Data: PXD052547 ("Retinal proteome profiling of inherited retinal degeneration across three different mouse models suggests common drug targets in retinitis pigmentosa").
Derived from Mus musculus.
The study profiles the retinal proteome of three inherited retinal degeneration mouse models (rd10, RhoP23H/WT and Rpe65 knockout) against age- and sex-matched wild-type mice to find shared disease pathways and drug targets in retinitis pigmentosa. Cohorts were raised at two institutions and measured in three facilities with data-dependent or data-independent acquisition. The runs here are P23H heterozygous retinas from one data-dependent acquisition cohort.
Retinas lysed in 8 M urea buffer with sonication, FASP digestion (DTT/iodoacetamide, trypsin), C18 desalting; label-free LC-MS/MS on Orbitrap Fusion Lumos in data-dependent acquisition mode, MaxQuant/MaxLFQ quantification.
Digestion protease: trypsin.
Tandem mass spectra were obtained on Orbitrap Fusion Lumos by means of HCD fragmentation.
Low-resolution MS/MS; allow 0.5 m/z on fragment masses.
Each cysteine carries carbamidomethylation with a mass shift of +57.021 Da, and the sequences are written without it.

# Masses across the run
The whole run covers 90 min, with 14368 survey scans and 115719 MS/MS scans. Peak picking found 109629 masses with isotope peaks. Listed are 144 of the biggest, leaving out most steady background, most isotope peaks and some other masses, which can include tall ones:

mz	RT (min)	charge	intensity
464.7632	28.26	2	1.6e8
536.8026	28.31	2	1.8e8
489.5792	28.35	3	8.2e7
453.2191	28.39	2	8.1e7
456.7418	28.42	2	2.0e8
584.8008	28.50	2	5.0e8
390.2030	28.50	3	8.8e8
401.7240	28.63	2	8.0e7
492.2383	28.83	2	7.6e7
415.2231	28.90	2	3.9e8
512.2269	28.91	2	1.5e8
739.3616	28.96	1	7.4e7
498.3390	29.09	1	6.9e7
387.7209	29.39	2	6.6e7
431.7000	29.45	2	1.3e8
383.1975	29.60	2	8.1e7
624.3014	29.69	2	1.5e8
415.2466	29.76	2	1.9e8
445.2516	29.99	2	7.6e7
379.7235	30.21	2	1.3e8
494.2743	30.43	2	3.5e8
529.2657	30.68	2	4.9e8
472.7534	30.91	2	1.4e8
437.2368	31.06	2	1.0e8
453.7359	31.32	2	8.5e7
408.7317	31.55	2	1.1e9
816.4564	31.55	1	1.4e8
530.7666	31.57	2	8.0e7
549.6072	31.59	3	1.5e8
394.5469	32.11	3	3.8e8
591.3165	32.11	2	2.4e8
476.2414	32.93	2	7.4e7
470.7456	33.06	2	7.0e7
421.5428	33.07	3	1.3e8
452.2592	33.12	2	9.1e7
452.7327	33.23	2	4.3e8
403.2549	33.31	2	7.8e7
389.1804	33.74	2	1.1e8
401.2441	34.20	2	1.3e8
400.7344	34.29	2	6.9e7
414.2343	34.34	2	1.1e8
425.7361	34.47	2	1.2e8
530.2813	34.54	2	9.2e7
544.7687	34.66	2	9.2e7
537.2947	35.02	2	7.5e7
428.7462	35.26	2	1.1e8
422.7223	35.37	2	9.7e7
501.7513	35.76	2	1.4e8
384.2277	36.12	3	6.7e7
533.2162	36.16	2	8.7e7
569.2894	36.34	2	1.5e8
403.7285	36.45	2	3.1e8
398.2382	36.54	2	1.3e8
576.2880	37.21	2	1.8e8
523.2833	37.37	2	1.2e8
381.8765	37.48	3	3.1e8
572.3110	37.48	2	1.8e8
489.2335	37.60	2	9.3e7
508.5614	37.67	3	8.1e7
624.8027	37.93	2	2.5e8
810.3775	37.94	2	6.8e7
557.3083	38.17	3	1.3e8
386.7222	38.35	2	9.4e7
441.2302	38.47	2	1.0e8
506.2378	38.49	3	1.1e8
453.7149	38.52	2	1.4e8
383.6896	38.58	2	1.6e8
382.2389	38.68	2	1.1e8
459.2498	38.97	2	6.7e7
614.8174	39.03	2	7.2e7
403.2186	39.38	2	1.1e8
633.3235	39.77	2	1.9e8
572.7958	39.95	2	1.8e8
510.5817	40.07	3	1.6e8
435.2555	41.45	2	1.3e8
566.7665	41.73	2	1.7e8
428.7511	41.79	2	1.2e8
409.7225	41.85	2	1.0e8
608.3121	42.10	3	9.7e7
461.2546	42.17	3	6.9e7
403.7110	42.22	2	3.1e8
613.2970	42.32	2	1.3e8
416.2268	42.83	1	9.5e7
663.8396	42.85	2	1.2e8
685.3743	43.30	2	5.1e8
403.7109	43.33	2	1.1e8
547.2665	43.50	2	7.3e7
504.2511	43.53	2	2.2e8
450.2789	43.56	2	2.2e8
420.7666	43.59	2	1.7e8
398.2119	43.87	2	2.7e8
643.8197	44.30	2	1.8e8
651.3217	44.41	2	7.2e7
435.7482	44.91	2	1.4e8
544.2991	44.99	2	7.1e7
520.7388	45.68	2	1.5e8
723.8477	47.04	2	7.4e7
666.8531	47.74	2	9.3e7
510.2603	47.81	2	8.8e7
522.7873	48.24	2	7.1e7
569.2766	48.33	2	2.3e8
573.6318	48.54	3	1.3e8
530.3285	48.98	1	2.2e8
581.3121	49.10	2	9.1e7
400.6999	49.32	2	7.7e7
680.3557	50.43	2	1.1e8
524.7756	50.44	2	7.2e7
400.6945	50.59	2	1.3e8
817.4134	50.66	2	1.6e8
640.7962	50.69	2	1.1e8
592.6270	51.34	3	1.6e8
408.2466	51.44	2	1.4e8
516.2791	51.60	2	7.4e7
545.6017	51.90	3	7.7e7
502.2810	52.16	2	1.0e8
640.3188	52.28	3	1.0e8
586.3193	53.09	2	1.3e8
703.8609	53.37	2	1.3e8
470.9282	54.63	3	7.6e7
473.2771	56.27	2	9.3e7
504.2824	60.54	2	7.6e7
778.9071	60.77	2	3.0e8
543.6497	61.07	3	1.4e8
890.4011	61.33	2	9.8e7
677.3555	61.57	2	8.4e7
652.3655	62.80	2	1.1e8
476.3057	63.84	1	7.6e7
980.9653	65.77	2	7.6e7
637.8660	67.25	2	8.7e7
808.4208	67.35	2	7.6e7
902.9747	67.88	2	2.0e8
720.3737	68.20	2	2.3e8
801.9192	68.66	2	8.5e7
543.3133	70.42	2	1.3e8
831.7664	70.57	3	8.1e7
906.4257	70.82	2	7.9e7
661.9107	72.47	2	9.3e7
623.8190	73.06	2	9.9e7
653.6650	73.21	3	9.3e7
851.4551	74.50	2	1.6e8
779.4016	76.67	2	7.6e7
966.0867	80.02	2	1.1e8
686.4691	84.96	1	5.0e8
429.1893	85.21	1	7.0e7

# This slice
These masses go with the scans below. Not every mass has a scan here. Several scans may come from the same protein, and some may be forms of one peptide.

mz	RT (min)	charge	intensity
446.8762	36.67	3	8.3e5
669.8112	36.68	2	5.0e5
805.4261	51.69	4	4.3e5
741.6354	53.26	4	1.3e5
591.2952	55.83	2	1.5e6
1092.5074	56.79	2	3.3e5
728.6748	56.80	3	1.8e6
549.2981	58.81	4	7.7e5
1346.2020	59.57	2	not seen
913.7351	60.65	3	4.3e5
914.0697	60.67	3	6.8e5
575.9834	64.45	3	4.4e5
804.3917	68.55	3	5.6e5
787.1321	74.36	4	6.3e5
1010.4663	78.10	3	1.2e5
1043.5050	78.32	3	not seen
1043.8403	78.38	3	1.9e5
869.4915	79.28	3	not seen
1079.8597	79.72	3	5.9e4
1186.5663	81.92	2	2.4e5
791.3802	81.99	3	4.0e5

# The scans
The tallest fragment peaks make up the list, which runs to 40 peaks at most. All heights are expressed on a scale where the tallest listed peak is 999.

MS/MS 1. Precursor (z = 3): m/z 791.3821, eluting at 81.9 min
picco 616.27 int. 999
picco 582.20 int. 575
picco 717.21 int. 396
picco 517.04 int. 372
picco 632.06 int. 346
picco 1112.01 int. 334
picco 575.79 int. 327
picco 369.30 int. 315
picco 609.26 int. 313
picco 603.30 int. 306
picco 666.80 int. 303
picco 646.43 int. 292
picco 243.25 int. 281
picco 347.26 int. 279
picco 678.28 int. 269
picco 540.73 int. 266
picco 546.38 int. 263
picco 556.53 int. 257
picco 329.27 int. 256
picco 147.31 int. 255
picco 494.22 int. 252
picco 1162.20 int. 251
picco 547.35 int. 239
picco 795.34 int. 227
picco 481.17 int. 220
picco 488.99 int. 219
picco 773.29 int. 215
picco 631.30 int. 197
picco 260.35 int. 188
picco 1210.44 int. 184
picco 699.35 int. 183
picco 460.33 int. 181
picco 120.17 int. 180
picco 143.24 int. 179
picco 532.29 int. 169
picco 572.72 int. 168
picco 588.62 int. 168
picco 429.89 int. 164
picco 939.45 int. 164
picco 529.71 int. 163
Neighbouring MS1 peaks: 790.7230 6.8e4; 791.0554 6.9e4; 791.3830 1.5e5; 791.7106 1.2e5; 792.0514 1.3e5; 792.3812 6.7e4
Annotation: 260.35 -> y2 +LK, 494.22 -> y4 +SF, 609.26 -> y5 +D, 795.34 -> y6 +W, 939.45 -> y8 +GS, 556.53 -> y10++ +AT, 1210.44 -> y11 +V, 347.26 -> b3 +VSC, 460.33 -> b4 +L, 517.04 -> b5 +G, 616.27 -> b6 +V, 546.38 -> b11++, 582.20 -> b12++ +A, 631.30 -> b13++ +V, 666.80 -> b14++ +A, 243.25 -> y2-NH3, 699.35 -> b7-H2O, 572.72 -> b12-H2O++, 717.21 -> b7 or b15++, 120.17 -> imm(F)
Top candidate: VSCLGVTADGMAVATGSWDSFLK
Confidence in the match: 99%
Protein: Guanine nucleotide-binding protein G(I)/G(S)/G(T) subunit beta-3 (Gnb3, Q61011)

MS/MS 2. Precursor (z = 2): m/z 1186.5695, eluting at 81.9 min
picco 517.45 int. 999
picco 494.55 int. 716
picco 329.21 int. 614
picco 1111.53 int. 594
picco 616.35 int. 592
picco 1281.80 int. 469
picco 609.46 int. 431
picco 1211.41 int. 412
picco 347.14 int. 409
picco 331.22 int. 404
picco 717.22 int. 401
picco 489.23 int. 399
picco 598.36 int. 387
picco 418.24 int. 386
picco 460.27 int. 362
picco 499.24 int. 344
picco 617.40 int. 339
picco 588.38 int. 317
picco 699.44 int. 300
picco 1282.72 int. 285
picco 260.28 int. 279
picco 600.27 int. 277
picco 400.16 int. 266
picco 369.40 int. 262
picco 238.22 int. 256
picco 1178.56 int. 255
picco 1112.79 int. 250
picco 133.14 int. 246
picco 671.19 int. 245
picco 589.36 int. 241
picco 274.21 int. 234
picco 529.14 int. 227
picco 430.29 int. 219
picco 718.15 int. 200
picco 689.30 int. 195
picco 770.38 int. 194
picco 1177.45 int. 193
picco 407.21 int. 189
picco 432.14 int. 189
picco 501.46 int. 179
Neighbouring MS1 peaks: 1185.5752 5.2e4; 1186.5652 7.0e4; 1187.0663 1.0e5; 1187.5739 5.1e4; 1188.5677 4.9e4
The same neutral mass as scan 1, at another charge and at about the same time. Shared peaks include scan 1's b3, b4, b5, b6, y2, y4 and y5.
Annotation: 260.28 -> y2 +LK, 407.21 -> y3 +F, 494.55 -> y4 +S, 609.46 -> y5 +D, 1111.53 -> y10, 1281.80 -> y12 +AV, 347.14 -> b3 +VSC, 460.27 -> b4 +L, 517.45 -> b5 +G, 616.35 -> b6 +V, 717.22 -> b7 +T, 329.21 -> b3-H2O, 499.24 -> b5-H2O, 598.36 -> b6-H2O, 699.44 -> b7-H2O, 770.38 -> b8-H2O, 432.14 -> a4, 588.38 -> a6, 689.30 -> a7, 1177.45 -> prec-H2O++, 718.15 -> b7 13C, 1282.72 -> y12 13C
Top candidate: VSCLGVTADGMAVATGSWDSFLK
Confidence in the match: 99%
Protein: Guanine nucleotide-binding protein G(I)/G(S)/G(T) subunit beta-3 (Gnb3, Q61011)

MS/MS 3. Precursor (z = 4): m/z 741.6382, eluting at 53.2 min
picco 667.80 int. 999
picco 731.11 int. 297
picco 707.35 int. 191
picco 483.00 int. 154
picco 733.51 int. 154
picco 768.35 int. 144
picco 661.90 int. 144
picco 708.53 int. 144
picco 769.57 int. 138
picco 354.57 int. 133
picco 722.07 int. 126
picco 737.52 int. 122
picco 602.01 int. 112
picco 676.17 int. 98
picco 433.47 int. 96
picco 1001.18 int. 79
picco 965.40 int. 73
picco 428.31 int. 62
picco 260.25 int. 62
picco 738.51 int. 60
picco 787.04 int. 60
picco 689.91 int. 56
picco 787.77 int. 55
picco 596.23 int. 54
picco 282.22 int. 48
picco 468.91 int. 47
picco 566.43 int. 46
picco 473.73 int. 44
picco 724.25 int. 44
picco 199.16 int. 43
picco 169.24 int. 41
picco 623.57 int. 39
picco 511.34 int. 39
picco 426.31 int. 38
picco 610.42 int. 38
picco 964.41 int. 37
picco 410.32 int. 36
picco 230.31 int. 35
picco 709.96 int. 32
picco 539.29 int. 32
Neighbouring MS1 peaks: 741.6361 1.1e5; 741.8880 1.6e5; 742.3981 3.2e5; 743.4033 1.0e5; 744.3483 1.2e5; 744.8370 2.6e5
Annotation: 610.42 -> y6, 707.35 -> y7 +P, 354.57 -> y7++, 566.43 -> y11++, 602.01 -> y12++ +A, 787.04 -> y15++ +IQE, 667.80 -> y19+++, 426.31 -> b4, 768.35 -> b8, 433.47 -> b9++ +P, 964.41 -> b10 +V, 483.00 -> b10++, 169.24 -> a2, 737.52 -> prec-H2O++++
Top candidate: VPTQPTSGPVPTTQIQEASAEHPPAVAPR
Confidence in the match: 90%
Protein: NADH:ubiquinone oxidoreductase core subunit V3 (Ndufv3, Q3U422)

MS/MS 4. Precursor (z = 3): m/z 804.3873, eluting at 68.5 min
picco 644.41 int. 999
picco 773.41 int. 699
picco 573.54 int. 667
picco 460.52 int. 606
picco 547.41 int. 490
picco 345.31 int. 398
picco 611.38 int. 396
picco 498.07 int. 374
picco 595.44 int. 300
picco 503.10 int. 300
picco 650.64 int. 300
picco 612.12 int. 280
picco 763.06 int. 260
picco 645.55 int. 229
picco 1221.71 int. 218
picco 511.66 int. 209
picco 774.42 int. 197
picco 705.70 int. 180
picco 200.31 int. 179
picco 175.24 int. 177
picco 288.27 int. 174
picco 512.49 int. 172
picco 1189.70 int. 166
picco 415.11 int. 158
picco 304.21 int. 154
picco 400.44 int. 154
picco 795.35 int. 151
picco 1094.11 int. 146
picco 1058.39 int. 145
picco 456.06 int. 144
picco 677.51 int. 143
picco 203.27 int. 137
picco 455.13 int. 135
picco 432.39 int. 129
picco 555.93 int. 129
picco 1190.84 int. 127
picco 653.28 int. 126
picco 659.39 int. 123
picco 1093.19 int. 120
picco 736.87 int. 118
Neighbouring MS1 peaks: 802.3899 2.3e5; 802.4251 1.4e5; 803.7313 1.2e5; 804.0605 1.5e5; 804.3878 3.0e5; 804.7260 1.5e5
Annotation: 175.24 -> y1 +R, 345.31 -> y3 +VA, 460.52 -> y4 +D, 573.54 -> y5 +I, 644.41 -> y6 +A, 773.41 -> y7 +E, 1189.70 -> y11, 595.44 -> y11++, 659.39 -> y12++ +Q, 653.28 -> b6, 547.41 -> b10++, 1221.71 -> b11 +Q, 611.38 -> b11++, 705.70 -> b13++ +MG, 763.06 -> b14++ +D, 650.64 -> y12-H2O++, 645.55 -> y6 13C, 774.42 -> y7 13C, 1190.84 -> y11 13C
Top candidate: DGETIHQQLAQMGDLEAIDVAR isolated at M+1
Confidence in the match: 65%
Other contenders: DGETIHQQLAQ(+0.98)MGDLEAIDVAR, 15%
Protein: ADP-ribosylhydrolase ARH1 (Adprh, P54923), if the peptide is right

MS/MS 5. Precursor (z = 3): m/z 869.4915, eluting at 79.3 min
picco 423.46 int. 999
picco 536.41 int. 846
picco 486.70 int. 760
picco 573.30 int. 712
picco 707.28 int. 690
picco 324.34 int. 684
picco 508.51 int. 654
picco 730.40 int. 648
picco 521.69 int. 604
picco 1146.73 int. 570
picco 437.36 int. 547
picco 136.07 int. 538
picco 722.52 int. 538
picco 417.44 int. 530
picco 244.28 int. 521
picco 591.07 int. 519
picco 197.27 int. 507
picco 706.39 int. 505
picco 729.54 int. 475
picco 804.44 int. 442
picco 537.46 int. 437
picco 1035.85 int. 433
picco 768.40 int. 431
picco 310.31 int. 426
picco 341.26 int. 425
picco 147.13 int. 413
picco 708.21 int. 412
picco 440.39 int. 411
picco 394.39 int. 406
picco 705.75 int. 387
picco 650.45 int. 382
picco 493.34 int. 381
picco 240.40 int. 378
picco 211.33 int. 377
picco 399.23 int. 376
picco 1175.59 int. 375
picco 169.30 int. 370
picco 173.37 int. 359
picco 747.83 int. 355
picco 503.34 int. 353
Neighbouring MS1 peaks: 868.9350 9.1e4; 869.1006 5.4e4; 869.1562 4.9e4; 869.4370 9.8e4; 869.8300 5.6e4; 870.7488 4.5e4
Annotation: 147.13 -> y1 +K, 244.28 -> y2 +P, 1035.85 -> y19++, 197.27 -> b2 +VP, 310.31 -> b3 +L, 423.46 -> b4 +L, 536.41 -> b5 +L, 729.54 -> b7-H2O, 169.30 -> a2
Top candidate: VPLLLPNVSALESQIEM(+15.99)GNIVKPK isolated at M+1
Confidence in the match: 40%
Other contenders: VPLLLPNVSALESQIEM(+15.99)GN(+0.98)IVKPK, 10%; VPLLLPN(+0.98)VSALESQIEM(+15.99)GNIVKPK, 10%
Protein: Reticulon-4 (Rtn4, Q99P72), if the peptide is right

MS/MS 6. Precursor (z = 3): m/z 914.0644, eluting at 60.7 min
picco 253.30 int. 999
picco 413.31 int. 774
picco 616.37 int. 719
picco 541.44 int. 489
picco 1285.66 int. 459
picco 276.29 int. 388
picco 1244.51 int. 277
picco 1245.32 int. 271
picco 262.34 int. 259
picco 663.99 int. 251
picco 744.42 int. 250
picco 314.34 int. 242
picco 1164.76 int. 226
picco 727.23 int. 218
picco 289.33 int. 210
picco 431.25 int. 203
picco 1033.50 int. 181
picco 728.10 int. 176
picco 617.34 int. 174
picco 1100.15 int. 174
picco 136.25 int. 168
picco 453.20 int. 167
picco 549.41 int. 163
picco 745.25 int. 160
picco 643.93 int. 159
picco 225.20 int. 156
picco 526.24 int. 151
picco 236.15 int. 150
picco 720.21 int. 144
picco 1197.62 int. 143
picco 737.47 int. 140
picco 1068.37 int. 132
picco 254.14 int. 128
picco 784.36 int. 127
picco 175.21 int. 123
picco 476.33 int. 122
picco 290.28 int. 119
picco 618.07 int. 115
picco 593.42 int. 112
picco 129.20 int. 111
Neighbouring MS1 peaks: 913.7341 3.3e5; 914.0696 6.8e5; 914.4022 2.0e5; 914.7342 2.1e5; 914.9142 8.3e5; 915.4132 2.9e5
Annotation: 175.21 -> y1 +R, 276.29 -> y2 +T, 1197.62 -> y9, 663.99 -> y10++ +E, 1164.76 -> y19++, 1244.51 -> y20++ +C, 253.30 -> b2 +DH, 413.31 -> b3 +C, 541.44 -> b4 +Q, 727.23 -> b5 +W, 784.36 -> b6 +G, 225.20 -> a2, 136.25 -> imm(Y)
Top candidate: DHCQWGSPFSVIEYECKPN(+0.98)ETR
Confidence in the match: 60%
Protein: CB1 cannabinoid receptor-interacting protein 1 (Cnrip1, Q5M8N0), if the peptide is right

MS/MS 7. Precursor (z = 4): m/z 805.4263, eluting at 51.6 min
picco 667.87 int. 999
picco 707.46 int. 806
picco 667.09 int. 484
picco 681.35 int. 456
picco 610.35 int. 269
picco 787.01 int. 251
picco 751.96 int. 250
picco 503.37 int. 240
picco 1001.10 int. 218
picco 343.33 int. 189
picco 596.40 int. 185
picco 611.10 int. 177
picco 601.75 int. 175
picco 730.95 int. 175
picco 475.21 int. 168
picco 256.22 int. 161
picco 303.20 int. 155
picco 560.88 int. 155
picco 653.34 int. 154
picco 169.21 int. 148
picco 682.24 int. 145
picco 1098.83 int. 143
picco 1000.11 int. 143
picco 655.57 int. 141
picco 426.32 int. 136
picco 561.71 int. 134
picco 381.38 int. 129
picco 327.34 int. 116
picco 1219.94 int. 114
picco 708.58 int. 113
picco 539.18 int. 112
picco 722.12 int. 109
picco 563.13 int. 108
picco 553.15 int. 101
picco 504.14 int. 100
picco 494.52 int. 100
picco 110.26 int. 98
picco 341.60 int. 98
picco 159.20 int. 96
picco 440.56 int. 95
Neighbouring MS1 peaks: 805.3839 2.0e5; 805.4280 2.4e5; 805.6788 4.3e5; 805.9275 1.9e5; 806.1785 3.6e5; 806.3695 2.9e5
Compared with scan 3, the neutral mass is about 255.15 Da heavier. Recurring here: that scan's y6, y7 and y15++. Moved by the same mass, divided by the ion's charge: scan 3's b4 to 681.35 (b6 here), b9++ to 560.88 (b11++ here), b10 to 1219.94 (b12 here).
Annotation: 343.33 -> y3 +APR, 610.35 -> y6 +PAV, 707.46 -> y7 +P, 787.01 -> y15++, 1098.83 -> y21++, 256.22 -> b2 +VR, 681.35 -> b6, 341.60 -> b6++, 440.56 -> b8++ +PT, 560.88 -> b11++ +SGP, 1219.94 -> b12 +V, 327.34 -> a3, 110.26 -> imm(H), 682.24 -> b6 13C, 708.58 -> y7 13C
Top candidate: VRVPTQPTSGPVPTTQIQEASAEHPPAVAPR
Confidence in the match: 90%
Protein: NADH:ubiquinone oxidoreductase core subunit V3 (Ndufv3, Q3U422)

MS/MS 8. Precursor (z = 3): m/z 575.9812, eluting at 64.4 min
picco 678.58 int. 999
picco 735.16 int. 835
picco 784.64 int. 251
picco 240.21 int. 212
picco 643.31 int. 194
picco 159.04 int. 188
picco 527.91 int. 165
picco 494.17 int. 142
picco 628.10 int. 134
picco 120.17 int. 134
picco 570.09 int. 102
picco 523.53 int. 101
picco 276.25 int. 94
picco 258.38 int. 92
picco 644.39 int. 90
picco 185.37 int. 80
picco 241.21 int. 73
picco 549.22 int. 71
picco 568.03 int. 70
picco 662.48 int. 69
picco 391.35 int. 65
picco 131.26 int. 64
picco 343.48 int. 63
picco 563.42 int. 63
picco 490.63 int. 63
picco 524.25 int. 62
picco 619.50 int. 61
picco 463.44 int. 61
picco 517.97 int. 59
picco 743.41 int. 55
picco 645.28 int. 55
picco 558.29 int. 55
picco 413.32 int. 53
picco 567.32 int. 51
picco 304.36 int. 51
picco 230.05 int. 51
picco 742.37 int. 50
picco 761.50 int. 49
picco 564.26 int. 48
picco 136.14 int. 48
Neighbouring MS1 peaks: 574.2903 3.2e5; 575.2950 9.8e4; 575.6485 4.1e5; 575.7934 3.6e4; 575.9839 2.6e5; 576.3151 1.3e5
Annotation: 643.31 -> y5, 742.37 -> y6 +V, 563.42 -> y9++ +VFH, 628.10 -> y10++ +Q(+0.98), 678.58 -> y11++ +T, 735.16 -> y12++ +I, 784.64 -> y13++ +V, 523.53 -> y13+++, 159.04 -> b2 +AS, 240.21 -> b3-H2O, 230.05 -> a3, 570.09 -> prec-H2O+++, 120.17 -> imm(F), 644.39 -> y5 13C
Top candidate: ASVITQ(+0.98)VFHVPLEER
Confidence in the match: 85%
Other contenders: ASVITQVFHVPLEER isolated at M+1, 5%
Protein: Vigilin (Hdlbp, Q8VDJ3)

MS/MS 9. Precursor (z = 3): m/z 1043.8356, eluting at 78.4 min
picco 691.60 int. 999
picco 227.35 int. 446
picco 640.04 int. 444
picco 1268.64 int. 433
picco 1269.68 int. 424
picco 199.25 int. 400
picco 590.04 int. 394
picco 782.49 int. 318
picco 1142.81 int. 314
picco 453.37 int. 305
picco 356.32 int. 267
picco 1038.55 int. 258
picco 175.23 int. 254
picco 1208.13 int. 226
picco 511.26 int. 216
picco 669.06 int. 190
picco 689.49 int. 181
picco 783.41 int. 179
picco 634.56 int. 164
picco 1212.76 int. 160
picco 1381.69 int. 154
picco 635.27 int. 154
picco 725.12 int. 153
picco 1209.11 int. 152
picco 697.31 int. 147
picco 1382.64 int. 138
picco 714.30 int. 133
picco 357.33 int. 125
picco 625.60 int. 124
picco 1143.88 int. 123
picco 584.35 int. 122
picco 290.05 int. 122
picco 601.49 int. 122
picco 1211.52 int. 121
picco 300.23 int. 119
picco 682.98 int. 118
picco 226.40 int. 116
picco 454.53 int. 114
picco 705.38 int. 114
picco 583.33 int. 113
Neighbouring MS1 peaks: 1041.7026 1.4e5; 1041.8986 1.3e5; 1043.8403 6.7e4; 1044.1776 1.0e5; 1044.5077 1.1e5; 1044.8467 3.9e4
Annotation: 175.23 -> y1 +R, 290.05 -> y2 +D, 453.37 -> y3 +Y, 590.04 -> y4 +H, 1211.52 -> y9, 1268.64 -> y10 +G, 635.27 -> y10++, 1381.69 -> y11 +L, 1038.55 -> y18++, 1142.81 -> y20++ +HA, 1208.13 -> y21++ +M, 227.35 -> b2 +LL, 356.32 -> b3 +E, 601.49 -> b5 +MN, 714.30 -> b6 +L, 640.04 -> b11++, 689.49 -> b12++ +V, 725.12 -> b13++ +A, 782.49 -> b14++ +D, 583.33 -> b5-H2O, 584.35 -> b5-NH3, 697.31 -> b6-NH3, 199.25 -> a2, 691.60 -> y5 or y11++, 454.53 -> y3 13C, 1269.68 -> y10 13C, 1382.64 -> y11 13C
Top candidate: LLEMNLMHAPQVADAILGNQMFTHYDR isolated at M+1
Confidence in the match: 80%
Protein: Clathrin heavy chain 1 (Cltc, Q68FD5), if the peptide is right

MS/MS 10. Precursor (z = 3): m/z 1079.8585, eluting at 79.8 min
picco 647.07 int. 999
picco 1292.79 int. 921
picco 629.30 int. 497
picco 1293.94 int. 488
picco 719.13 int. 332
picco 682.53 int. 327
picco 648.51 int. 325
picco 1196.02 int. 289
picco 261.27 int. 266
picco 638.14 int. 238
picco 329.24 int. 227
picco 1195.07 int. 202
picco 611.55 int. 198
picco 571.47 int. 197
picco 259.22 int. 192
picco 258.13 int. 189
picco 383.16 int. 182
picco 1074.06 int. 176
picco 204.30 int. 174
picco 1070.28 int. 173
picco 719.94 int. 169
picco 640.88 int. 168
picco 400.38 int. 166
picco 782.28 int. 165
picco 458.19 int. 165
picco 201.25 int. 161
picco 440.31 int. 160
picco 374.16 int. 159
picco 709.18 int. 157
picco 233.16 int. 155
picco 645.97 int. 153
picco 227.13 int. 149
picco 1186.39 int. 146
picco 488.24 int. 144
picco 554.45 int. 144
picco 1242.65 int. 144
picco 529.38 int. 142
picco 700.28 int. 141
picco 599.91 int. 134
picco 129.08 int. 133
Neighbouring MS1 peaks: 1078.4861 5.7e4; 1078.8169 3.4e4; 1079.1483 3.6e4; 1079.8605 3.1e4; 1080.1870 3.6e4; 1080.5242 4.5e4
Annotation: 488.24 -> y4, 648.51 -> y5 +C, 719.13 -> y6 +A, 1292.79 -> y11, 647.07 -> y11++, 682.53 -> y12++ +A, 259.22 -> b2 +EE, 629.30 -> b5 +IKE, 638.14 -> b11++, 709.18 -> b13++ +AA, 129.08 -> y1-H2O, 719.94 -> y6 13C, 1293.94 -> y11 13C
Top candidate: EEIKEPESFNAAAQEAEAPYISIACDLIK isolated at M+1
Confidence in the match: 45%
Other contenders: EEIKEPESFN(+0.98)AAAQEAEAPYISIACDLIK, 30%; EEIKEPESFNAAAQ(+0.98)EAEAPYISIACDLIK, 5%
Protein: Reticulon-4 (Rtn4, Q99P72)

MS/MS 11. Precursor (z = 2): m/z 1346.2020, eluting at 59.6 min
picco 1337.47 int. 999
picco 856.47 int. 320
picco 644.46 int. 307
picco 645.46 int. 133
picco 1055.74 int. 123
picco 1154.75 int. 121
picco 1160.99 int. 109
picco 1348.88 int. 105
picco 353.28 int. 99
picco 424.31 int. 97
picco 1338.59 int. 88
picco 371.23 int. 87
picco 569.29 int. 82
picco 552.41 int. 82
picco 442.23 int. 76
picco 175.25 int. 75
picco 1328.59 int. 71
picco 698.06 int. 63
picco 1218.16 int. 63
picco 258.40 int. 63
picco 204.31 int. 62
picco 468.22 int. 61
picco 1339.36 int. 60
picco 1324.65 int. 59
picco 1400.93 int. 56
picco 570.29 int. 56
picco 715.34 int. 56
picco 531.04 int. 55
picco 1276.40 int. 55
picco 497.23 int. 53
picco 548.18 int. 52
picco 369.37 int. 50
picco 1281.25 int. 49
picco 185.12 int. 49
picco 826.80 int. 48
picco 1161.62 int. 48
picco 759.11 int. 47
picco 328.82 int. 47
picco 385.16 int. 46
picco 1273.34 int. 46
Annotation: 175.25 -> y1 +R, 644.46 -> y6, 856.47 -> y8 +PD, 1055.74 -> y10 +AK, 1154.75 -> y11 +V, 1400.93 -> y13 +MD, 1160.99 -> y21++, 1281.25 -> y23++ +QL, 258.40 -> b2 +EQ, 371.23 -> b3 +L, 442.23 -> b4 +A, 1161.62 -> b10, 353.28 -> b3-H2O, 424.31 -> b4-H2O, 552.41 -> b5-H2O, 645.46 -> y6 13C
Top candidate: EQLAQQQVHVEMDVAKPDLTAALR isolated at M+1
Confidence in the match: 99%
Protein: Glial fibrillary acidic protein (Gfap, P03995)

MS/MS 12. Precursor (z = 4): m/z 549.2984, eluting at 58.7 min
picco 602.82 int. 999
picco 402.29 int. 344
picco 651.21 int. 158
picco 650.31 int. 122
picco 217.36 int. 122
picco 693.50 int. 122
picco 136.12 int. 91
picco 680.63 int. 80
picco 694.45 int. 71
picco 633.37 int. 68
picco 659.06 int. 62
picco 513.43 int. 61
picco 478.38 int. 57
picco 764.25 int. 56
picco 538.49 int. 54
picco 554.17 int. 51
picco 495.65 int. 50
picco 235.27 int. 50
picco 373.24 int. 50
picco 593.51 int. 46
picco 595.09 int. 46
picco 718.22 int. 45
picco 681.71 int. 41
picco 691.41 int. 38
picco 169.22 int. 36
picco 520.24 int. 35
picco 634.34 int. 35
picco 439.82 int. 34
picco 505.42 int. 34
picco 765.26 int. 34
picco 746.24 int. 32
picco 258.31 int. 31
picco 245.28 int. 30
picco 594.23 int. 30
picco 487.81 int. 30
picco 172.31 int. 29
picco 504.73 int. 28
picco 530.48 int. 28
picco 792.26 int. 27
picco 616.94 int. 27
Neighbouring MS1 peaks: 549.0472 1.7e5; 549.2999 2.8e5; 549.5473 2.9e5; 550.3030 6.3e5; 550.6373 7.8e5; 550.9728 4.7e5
Annotation: 513.43 -> y4, 650.31 -> y5 +H, 602.82 -> y10++, 402.29 -> y10+++, 659.06 -> y11++ +I, 245.28 -> b2 +MI, 764.25 -> b6, 633.37 -> y5-NH3, 746.24 -> b6-H2O, 634.34 -> y5-NH3 13C, 765.26 -> b6 13C
Top candidate: MIPCDFLIPVQTQHPIRK isolated at M+1
Confidence in the match: 85%
Protein: Glucose-6-phosphate isomerase (Gpi, P06745)

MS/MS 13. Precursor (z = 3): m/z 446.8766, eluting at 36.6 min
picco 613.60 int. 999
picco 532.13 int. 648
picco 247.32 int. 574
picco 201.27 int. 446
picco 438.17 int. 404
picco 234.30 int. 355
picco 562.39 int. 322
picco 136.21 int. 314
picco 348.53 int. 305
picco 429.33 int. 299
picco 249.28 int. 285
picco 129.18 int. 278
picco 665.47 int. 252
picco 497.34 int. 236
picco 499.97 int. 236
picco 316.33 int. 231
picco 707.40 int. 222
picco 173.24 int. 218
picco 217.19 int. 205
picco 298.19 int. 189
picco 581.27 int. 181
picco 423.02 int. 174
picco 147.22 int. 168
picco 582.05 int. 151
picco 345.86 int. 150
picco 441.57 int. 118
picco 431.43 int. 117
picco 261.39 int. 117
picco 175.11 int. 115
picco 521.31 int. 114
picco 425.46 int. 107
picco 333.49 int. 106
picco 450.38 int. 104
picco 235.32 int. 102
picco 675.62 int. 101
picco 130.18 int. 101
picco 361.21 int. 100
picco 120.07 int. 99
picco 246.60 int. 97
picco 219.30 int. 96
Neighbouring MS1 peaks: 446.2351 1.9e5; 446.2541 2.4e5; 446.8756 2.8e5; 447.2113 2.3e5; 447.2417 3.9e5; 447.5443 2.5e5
Annotation: 147.22 -> y1 +K, 234.30 -> y2 +S, 450.38 -> y4 +TD, 521.31 -> y5 +A, 261.39 -> y5++, 707.40 -> y6 +W, 423.02 -> y7++ +H, 532.13 -> y9++ +AM(+15.99), 613.60 -> y10++ +Y, 348.53 -> b3 +IYA, 129.18 -> y1-H2O, 217.19 -> y2-NH3, 249.28 -> a2, 136.21 -> imm(Y)
Top candidate: IYAM(+15.99)HWATDSK
Confidence in the match: 99%
Protein: Guanine nucleotide-binding protein G(I)/G(S)/G(T) subunit beta-3 (Gnb3, Q61011)

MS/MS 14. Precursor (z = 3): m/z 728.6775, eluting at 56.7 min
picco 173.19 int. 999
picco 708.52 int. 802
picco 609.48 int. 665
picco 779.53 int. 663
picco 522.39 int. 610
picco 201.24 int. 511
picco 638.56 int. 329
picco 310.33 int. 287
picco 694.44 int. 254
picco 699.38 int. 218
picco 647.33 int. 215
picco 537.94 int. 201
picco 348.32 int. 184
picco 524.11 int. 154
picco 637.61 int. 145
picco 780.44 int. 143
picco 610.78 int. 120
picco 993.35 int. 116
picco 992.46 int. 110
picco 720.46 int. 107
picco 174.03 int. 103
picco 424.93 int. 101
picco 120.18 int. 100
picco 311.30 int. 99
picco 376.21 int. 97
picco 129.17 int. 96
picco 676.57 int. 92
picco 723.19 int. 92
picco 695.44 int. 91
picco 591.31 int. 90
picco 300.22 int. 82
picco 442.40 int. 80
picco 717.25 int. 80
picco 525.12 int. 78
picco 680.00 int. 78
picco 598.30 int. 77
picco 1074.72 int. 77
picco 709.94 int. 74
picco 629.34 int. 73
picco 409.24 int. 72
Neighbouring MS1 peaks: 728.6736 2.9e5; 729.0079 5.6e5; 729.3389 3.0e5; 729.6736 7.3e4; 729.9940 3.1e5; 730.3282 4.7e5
Annotation: 310.33 -> y2 +YK, 522.39 -> y4 +PD, 609.48 -> y5 +S, 708.52 -> y6 +V, 779.53 -> y7 +A, 992.46 -> y18++, 201.24 -> b2 +TV, 348.32 -> b3 +F, 1074.72 -> b10, 537.94 -> b10++, 129.17 -> y1-H2O, 591.31 -> y5-H2O, 694.44 -> b13-H2O++, 173.19 -> a2, 120.18 -> imm(F), 780.44 -> y7 13C
Top candidate: TVFVGHTGDCMSLAVSPDYK
Confidence in the match: 90%
Protein: Guanine nucleotide-binding protein G(I)/G(S)/G(T) subunit beta-3 (Gnb3, Q61011)

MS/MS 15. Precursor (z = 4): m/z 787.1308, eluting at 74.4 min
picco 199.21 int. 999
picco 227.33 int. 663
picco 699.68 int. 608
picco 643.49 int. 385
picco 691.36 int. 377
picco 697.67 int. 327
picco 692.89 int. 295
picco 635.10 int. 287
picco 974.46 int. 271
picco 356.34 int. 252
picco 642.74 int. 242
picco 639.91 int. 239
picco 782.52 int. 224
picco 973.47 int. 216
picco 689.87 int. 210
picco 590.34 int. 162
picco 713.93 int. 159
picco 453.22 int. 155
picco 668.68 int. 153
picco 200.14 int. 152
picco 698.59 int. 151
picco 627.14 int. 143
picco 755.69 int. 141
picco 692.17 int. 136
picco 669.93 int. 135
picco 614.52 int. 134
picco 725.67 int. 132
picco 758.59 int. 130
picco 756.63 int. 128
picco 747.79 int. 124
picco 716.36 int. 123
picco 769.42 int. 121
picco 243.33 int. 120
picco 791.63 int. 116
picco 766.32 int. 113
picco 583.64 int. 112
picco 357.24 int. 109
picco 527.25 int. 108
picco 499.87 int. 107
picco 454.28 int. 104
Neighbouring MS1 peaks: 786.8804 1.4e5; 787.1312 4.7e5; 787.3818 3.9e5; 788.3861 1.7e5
Annotation: 453.22 -> y3 +YDR, 590.34 -> y4 +H, 691.36 -> y5 +T, 614.52 -> y9++, 699.68 -> y11++ +LG, 791.63 -> y13++ +AI, 356.34 -> b3 +LLE, 527.25 -> b9++, 639.91 -> b11++ +PQ, 199.21 -> a2, 227.33 -> b2 or y3++, 692.17 -> y5 13C
Top candidate: LLEMNLMHAPQVADAILGNQM(+15.99)FTHYDR isolated at M+1
Confidence in the match: 70%
Other contenders: LLEMNLMHAPQVADAILGN(+0.98)QM(+15.99)FTHYDR, 10%; LLEMNLMHAPQVADAILGNQ(+0.98)M(+15.99)FTHYDR, 5%
Protein: Clathrin heavy chain 1 (Cltc, Q68FD5)

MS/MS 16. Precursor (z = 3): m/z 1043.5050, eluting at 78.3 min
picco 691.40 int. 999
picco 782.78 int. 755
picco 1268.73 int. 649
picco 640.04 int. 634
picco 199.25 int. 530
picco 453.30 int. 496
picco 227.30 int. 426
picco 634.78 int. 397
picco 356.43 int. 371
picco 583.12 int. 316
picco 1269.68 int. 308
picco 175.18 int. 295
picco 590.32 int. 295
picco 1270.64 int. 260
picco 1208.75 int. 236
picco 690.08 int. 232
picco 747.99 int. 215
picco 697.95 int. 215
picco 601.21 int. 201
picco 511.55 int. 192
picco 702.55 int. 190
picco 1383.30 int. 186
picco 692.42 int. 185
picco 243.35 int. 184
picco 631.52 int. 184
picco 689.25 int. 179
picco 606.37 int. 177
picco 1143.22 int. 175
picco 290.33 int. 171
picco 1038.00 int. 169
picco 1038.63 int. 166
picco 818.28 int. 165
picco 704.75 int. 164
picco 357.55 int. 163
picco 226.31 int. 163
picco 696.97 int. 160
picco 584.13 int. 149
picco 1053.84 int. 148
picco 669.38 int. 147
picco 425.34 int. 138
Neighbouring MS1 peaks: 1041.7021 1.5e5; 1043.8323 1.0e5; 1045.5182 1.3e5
Annotation: 175.18 -> y1 +R, 290.33 -> y2 +D, 453.30 -> y3 +Y, 590.32 -> y4 +H, 691.40 -> y5 +T, 606.37 -> y9++, 1268.73 -> y10 +G, 634.78 -> y10++, 747.99 -> y12++ +IL, 1038.63 -> y18++, 227.30 -> b2 +LL, 356.43 -> b3 +E, 640.04 -> b11++, 782.78 -> b14++ +VAD, 818.28 -> b15++ +A, 199.25 -> a2, 692.42 -> y5 13C, 1269.68 -> y10 13C
Top candidate: LLEMNLMHAPQVADAILGNQMFTHYDR
Confidence in the match: 99%
Protein: Clathrin heavy chain 1 (Cltc, Q68FD5)

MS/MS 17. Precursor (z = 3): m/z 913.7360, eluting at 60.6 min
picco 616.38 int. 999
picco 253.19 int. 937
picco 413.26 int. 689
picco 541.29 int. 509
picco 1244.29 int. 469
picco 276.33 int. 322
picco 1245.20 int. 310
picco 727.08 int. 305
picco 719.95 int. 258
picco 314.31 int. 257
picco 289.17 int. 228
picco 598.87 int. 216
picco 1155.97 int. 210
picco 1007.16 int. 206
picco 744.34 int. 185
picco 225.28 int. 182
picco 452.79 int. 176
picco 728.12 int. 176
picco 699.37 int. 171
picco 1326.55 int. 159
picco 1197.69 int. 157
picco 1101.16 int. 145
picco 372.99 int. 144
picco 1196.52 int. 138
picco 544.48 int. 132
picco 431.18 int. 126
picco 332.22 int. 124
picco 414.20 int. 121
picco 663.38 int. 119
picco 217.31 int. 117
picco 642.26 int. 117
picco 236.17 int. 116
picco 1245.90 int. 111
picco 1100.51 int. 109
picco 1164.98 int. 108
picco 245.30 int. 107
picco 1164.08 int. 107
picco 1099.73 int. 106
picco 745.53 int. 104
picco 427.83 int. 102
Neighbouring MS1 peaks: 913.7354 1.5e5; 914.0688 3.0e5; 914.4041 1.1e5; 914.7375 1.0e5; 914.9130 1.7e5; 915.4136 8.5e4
Annotation: 276.33 -> y2 +TR, 616.38 -> y5 +PNE, 744.34 -> y6 +K, 372.99 -> y6++, 452.79 -> y7++ +C, 1196.52 -> y9 +YE, 598.87 -> y9++, 663.38 -> y10++ +E, 719.95 -> y11++ +I, 1007.16 -> y17++, 1100.51 -> y18++ +W, 1164.08 -> y19++ +Q, 1244.29 -> y20++ +C, 253.19 -> b2 +DH, 413.26 -> b3 +C, 541.29 -> b4 +Q, 727.08 -> b5 +W, 642.26 -> b11-H2O++, 225.28 -> a2, 414.20 -> b3 13C, 728.12 -> b5 13C, 745.53 -> y6 13C
Top candidate: DHCQWGSPFSVIEYECKPNETR
Confidence in the match: 99%
Protein: CB1 cannabinoid receptor-interacting protein 1 (Cnrip1, Q5M8N0)

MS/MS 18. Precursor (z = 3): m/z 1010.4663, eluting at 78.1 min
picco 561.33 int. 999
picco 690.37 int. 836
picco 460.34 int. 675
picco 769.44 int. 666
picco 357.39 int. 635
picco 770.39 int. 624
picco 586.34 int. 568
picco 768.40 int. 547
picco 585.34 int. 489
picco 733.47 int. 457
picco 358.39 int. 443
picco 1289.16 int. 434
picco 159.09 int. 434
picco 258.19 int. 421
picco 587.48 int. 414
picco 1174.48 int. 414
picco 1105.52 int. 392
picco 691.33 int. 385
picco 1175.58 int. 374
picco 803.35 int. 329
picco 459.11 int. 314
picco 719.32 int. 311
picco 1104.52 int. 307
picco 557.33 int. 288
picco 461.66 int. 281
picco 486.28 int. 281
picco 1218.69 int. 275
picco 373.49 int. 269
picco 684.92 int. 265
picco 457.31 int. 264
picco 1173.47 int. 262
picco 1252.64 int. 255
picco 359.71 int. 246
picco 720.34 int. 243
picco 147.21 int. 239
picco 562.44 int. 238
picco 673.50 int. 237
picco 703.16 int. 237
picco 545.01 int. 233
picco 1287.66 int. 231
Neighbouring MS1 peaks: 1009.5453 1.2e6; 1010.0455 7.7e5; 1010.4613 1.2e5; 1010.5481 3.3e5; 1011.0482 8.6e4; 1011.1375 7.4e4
Annotation: 147.21 -> y1 +K, 460.34 -> y4 +GQQ, 561.33 -> y5 +T, 690.37 -> y6 +E, 803.35 -> y7 +I, 1104.52 -> y9 +WD, 719.32 -> b6, 258.19 -> y2-NH3, 159.09 -> imm(W), 562.44 -> y5 13C, 691.33 -> y6 13C
Top candidate: FLDDNNIVTSSGDTTCALWDIETGQQK isolated at M+1
Confidence in the match: 75%
Other contenders: FLDDNN(+0.98)IVTSSGDTTCALWDIETGQQK, 5%
Protein: Guanine nucleotide-binding protein G(I)/G(S)/G(T) subunit beta-3 (Gnb3, Q61011), if the peptide is right

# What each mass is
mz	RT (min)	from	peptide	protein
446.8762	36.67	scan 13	IYAM(+15.99)HWATDSK	Gnb3
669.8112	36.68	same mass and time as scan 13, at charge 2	IYAM(+15.99)HWATDSK	Gnb3
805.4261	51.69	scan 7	VRVPTQPTSGPVPTTQIQEASAEHPPAVAPR	Ndufv3
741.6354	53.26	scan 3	VPTQPTSGPVPTTQIQEASAEHPPAVAPR	Ndufv3
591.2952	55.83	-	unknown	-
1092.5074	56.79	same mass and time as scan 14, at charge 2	TVFVGHTGDCMSLAVSPDYK	Gnb3
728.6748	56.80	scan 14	TVFVGHTGDCMSLAVSPDYK	Gnb3
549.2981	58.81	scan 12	MIPCDFLIPVQTQHPIRK isolated at M+1	Gpi
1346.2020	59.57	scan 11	EQLAQQQVHVEMDVAKPDLTAALR isolated at M+1	Gfap
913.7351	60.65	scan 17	DHCQWGSPFSVIEYECKPNETR	Cnrip1
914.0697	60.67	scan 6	DHCQWGSPFSVIEYECKPN(+0.98)ETR (uncertain)	Cnrip1, if the peptide is right
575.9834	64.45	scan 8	ASVITQ(+0.98)VFHVPLEER	Hdlbp
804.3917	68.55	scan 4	DGETIHQQLAQMGDLEAIDVAR isolated at M+1 (uncertain)	Adprh, if the peptide is right
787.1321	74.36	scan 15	LLEMNLMHAPQVADAILGNQM(+15.99)FTHYDR isolated at M+1 (modification uncertain)	Cltc
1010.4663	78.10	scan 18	FLDDNNIVTSSGDTTCALWDIETGQQK isolated at M+1 (uncertain)	Gnb3, if the peptide is right
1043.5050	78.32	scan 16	LLEMNLMHAPQVADAILGNQMFTHYDR	Cltc
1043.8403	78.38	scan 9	LLEMNLMHAPQVADAILGNQMFTHYDR isolated at M+1 (uncertain)	Cltc, if the peptide is right
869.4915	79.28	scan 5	VPLLLPNVSALESQIEM(+15.99)GNIVKPK isolated at M+1 (only a guess)	Rtn4, if the peptide is right
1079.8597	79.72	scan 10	EEIKEPESFNAAAQEAEAPYISIACDLIK isolated at M+1 (modification uncertain)	Rtn4
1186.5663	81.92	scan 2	VSCLGVTADGMAVATGSWDSFLK	Gnb3
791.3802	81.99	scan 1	VSCLGVTADGMAVATGSWDSFLK	Gnb3

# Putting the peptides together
- Scans 1, 2, 13 and 14: 3 peptides of Guanine nucleotide-binding protein G(I)/G(S)/G(T) subunit beta-3 (Gnb3, Q61011). These scans cover residues 58-68, 178-197 and 315-337 of its 340 residues. Scan 18 may belong here too.
- Scans 3 and 7: 2 peptides of NADH:ubiquinone oxidoreductase core subunit V3 (Ndufv3, Q3U422). These scans cover residues 295-325 of its 468 residues.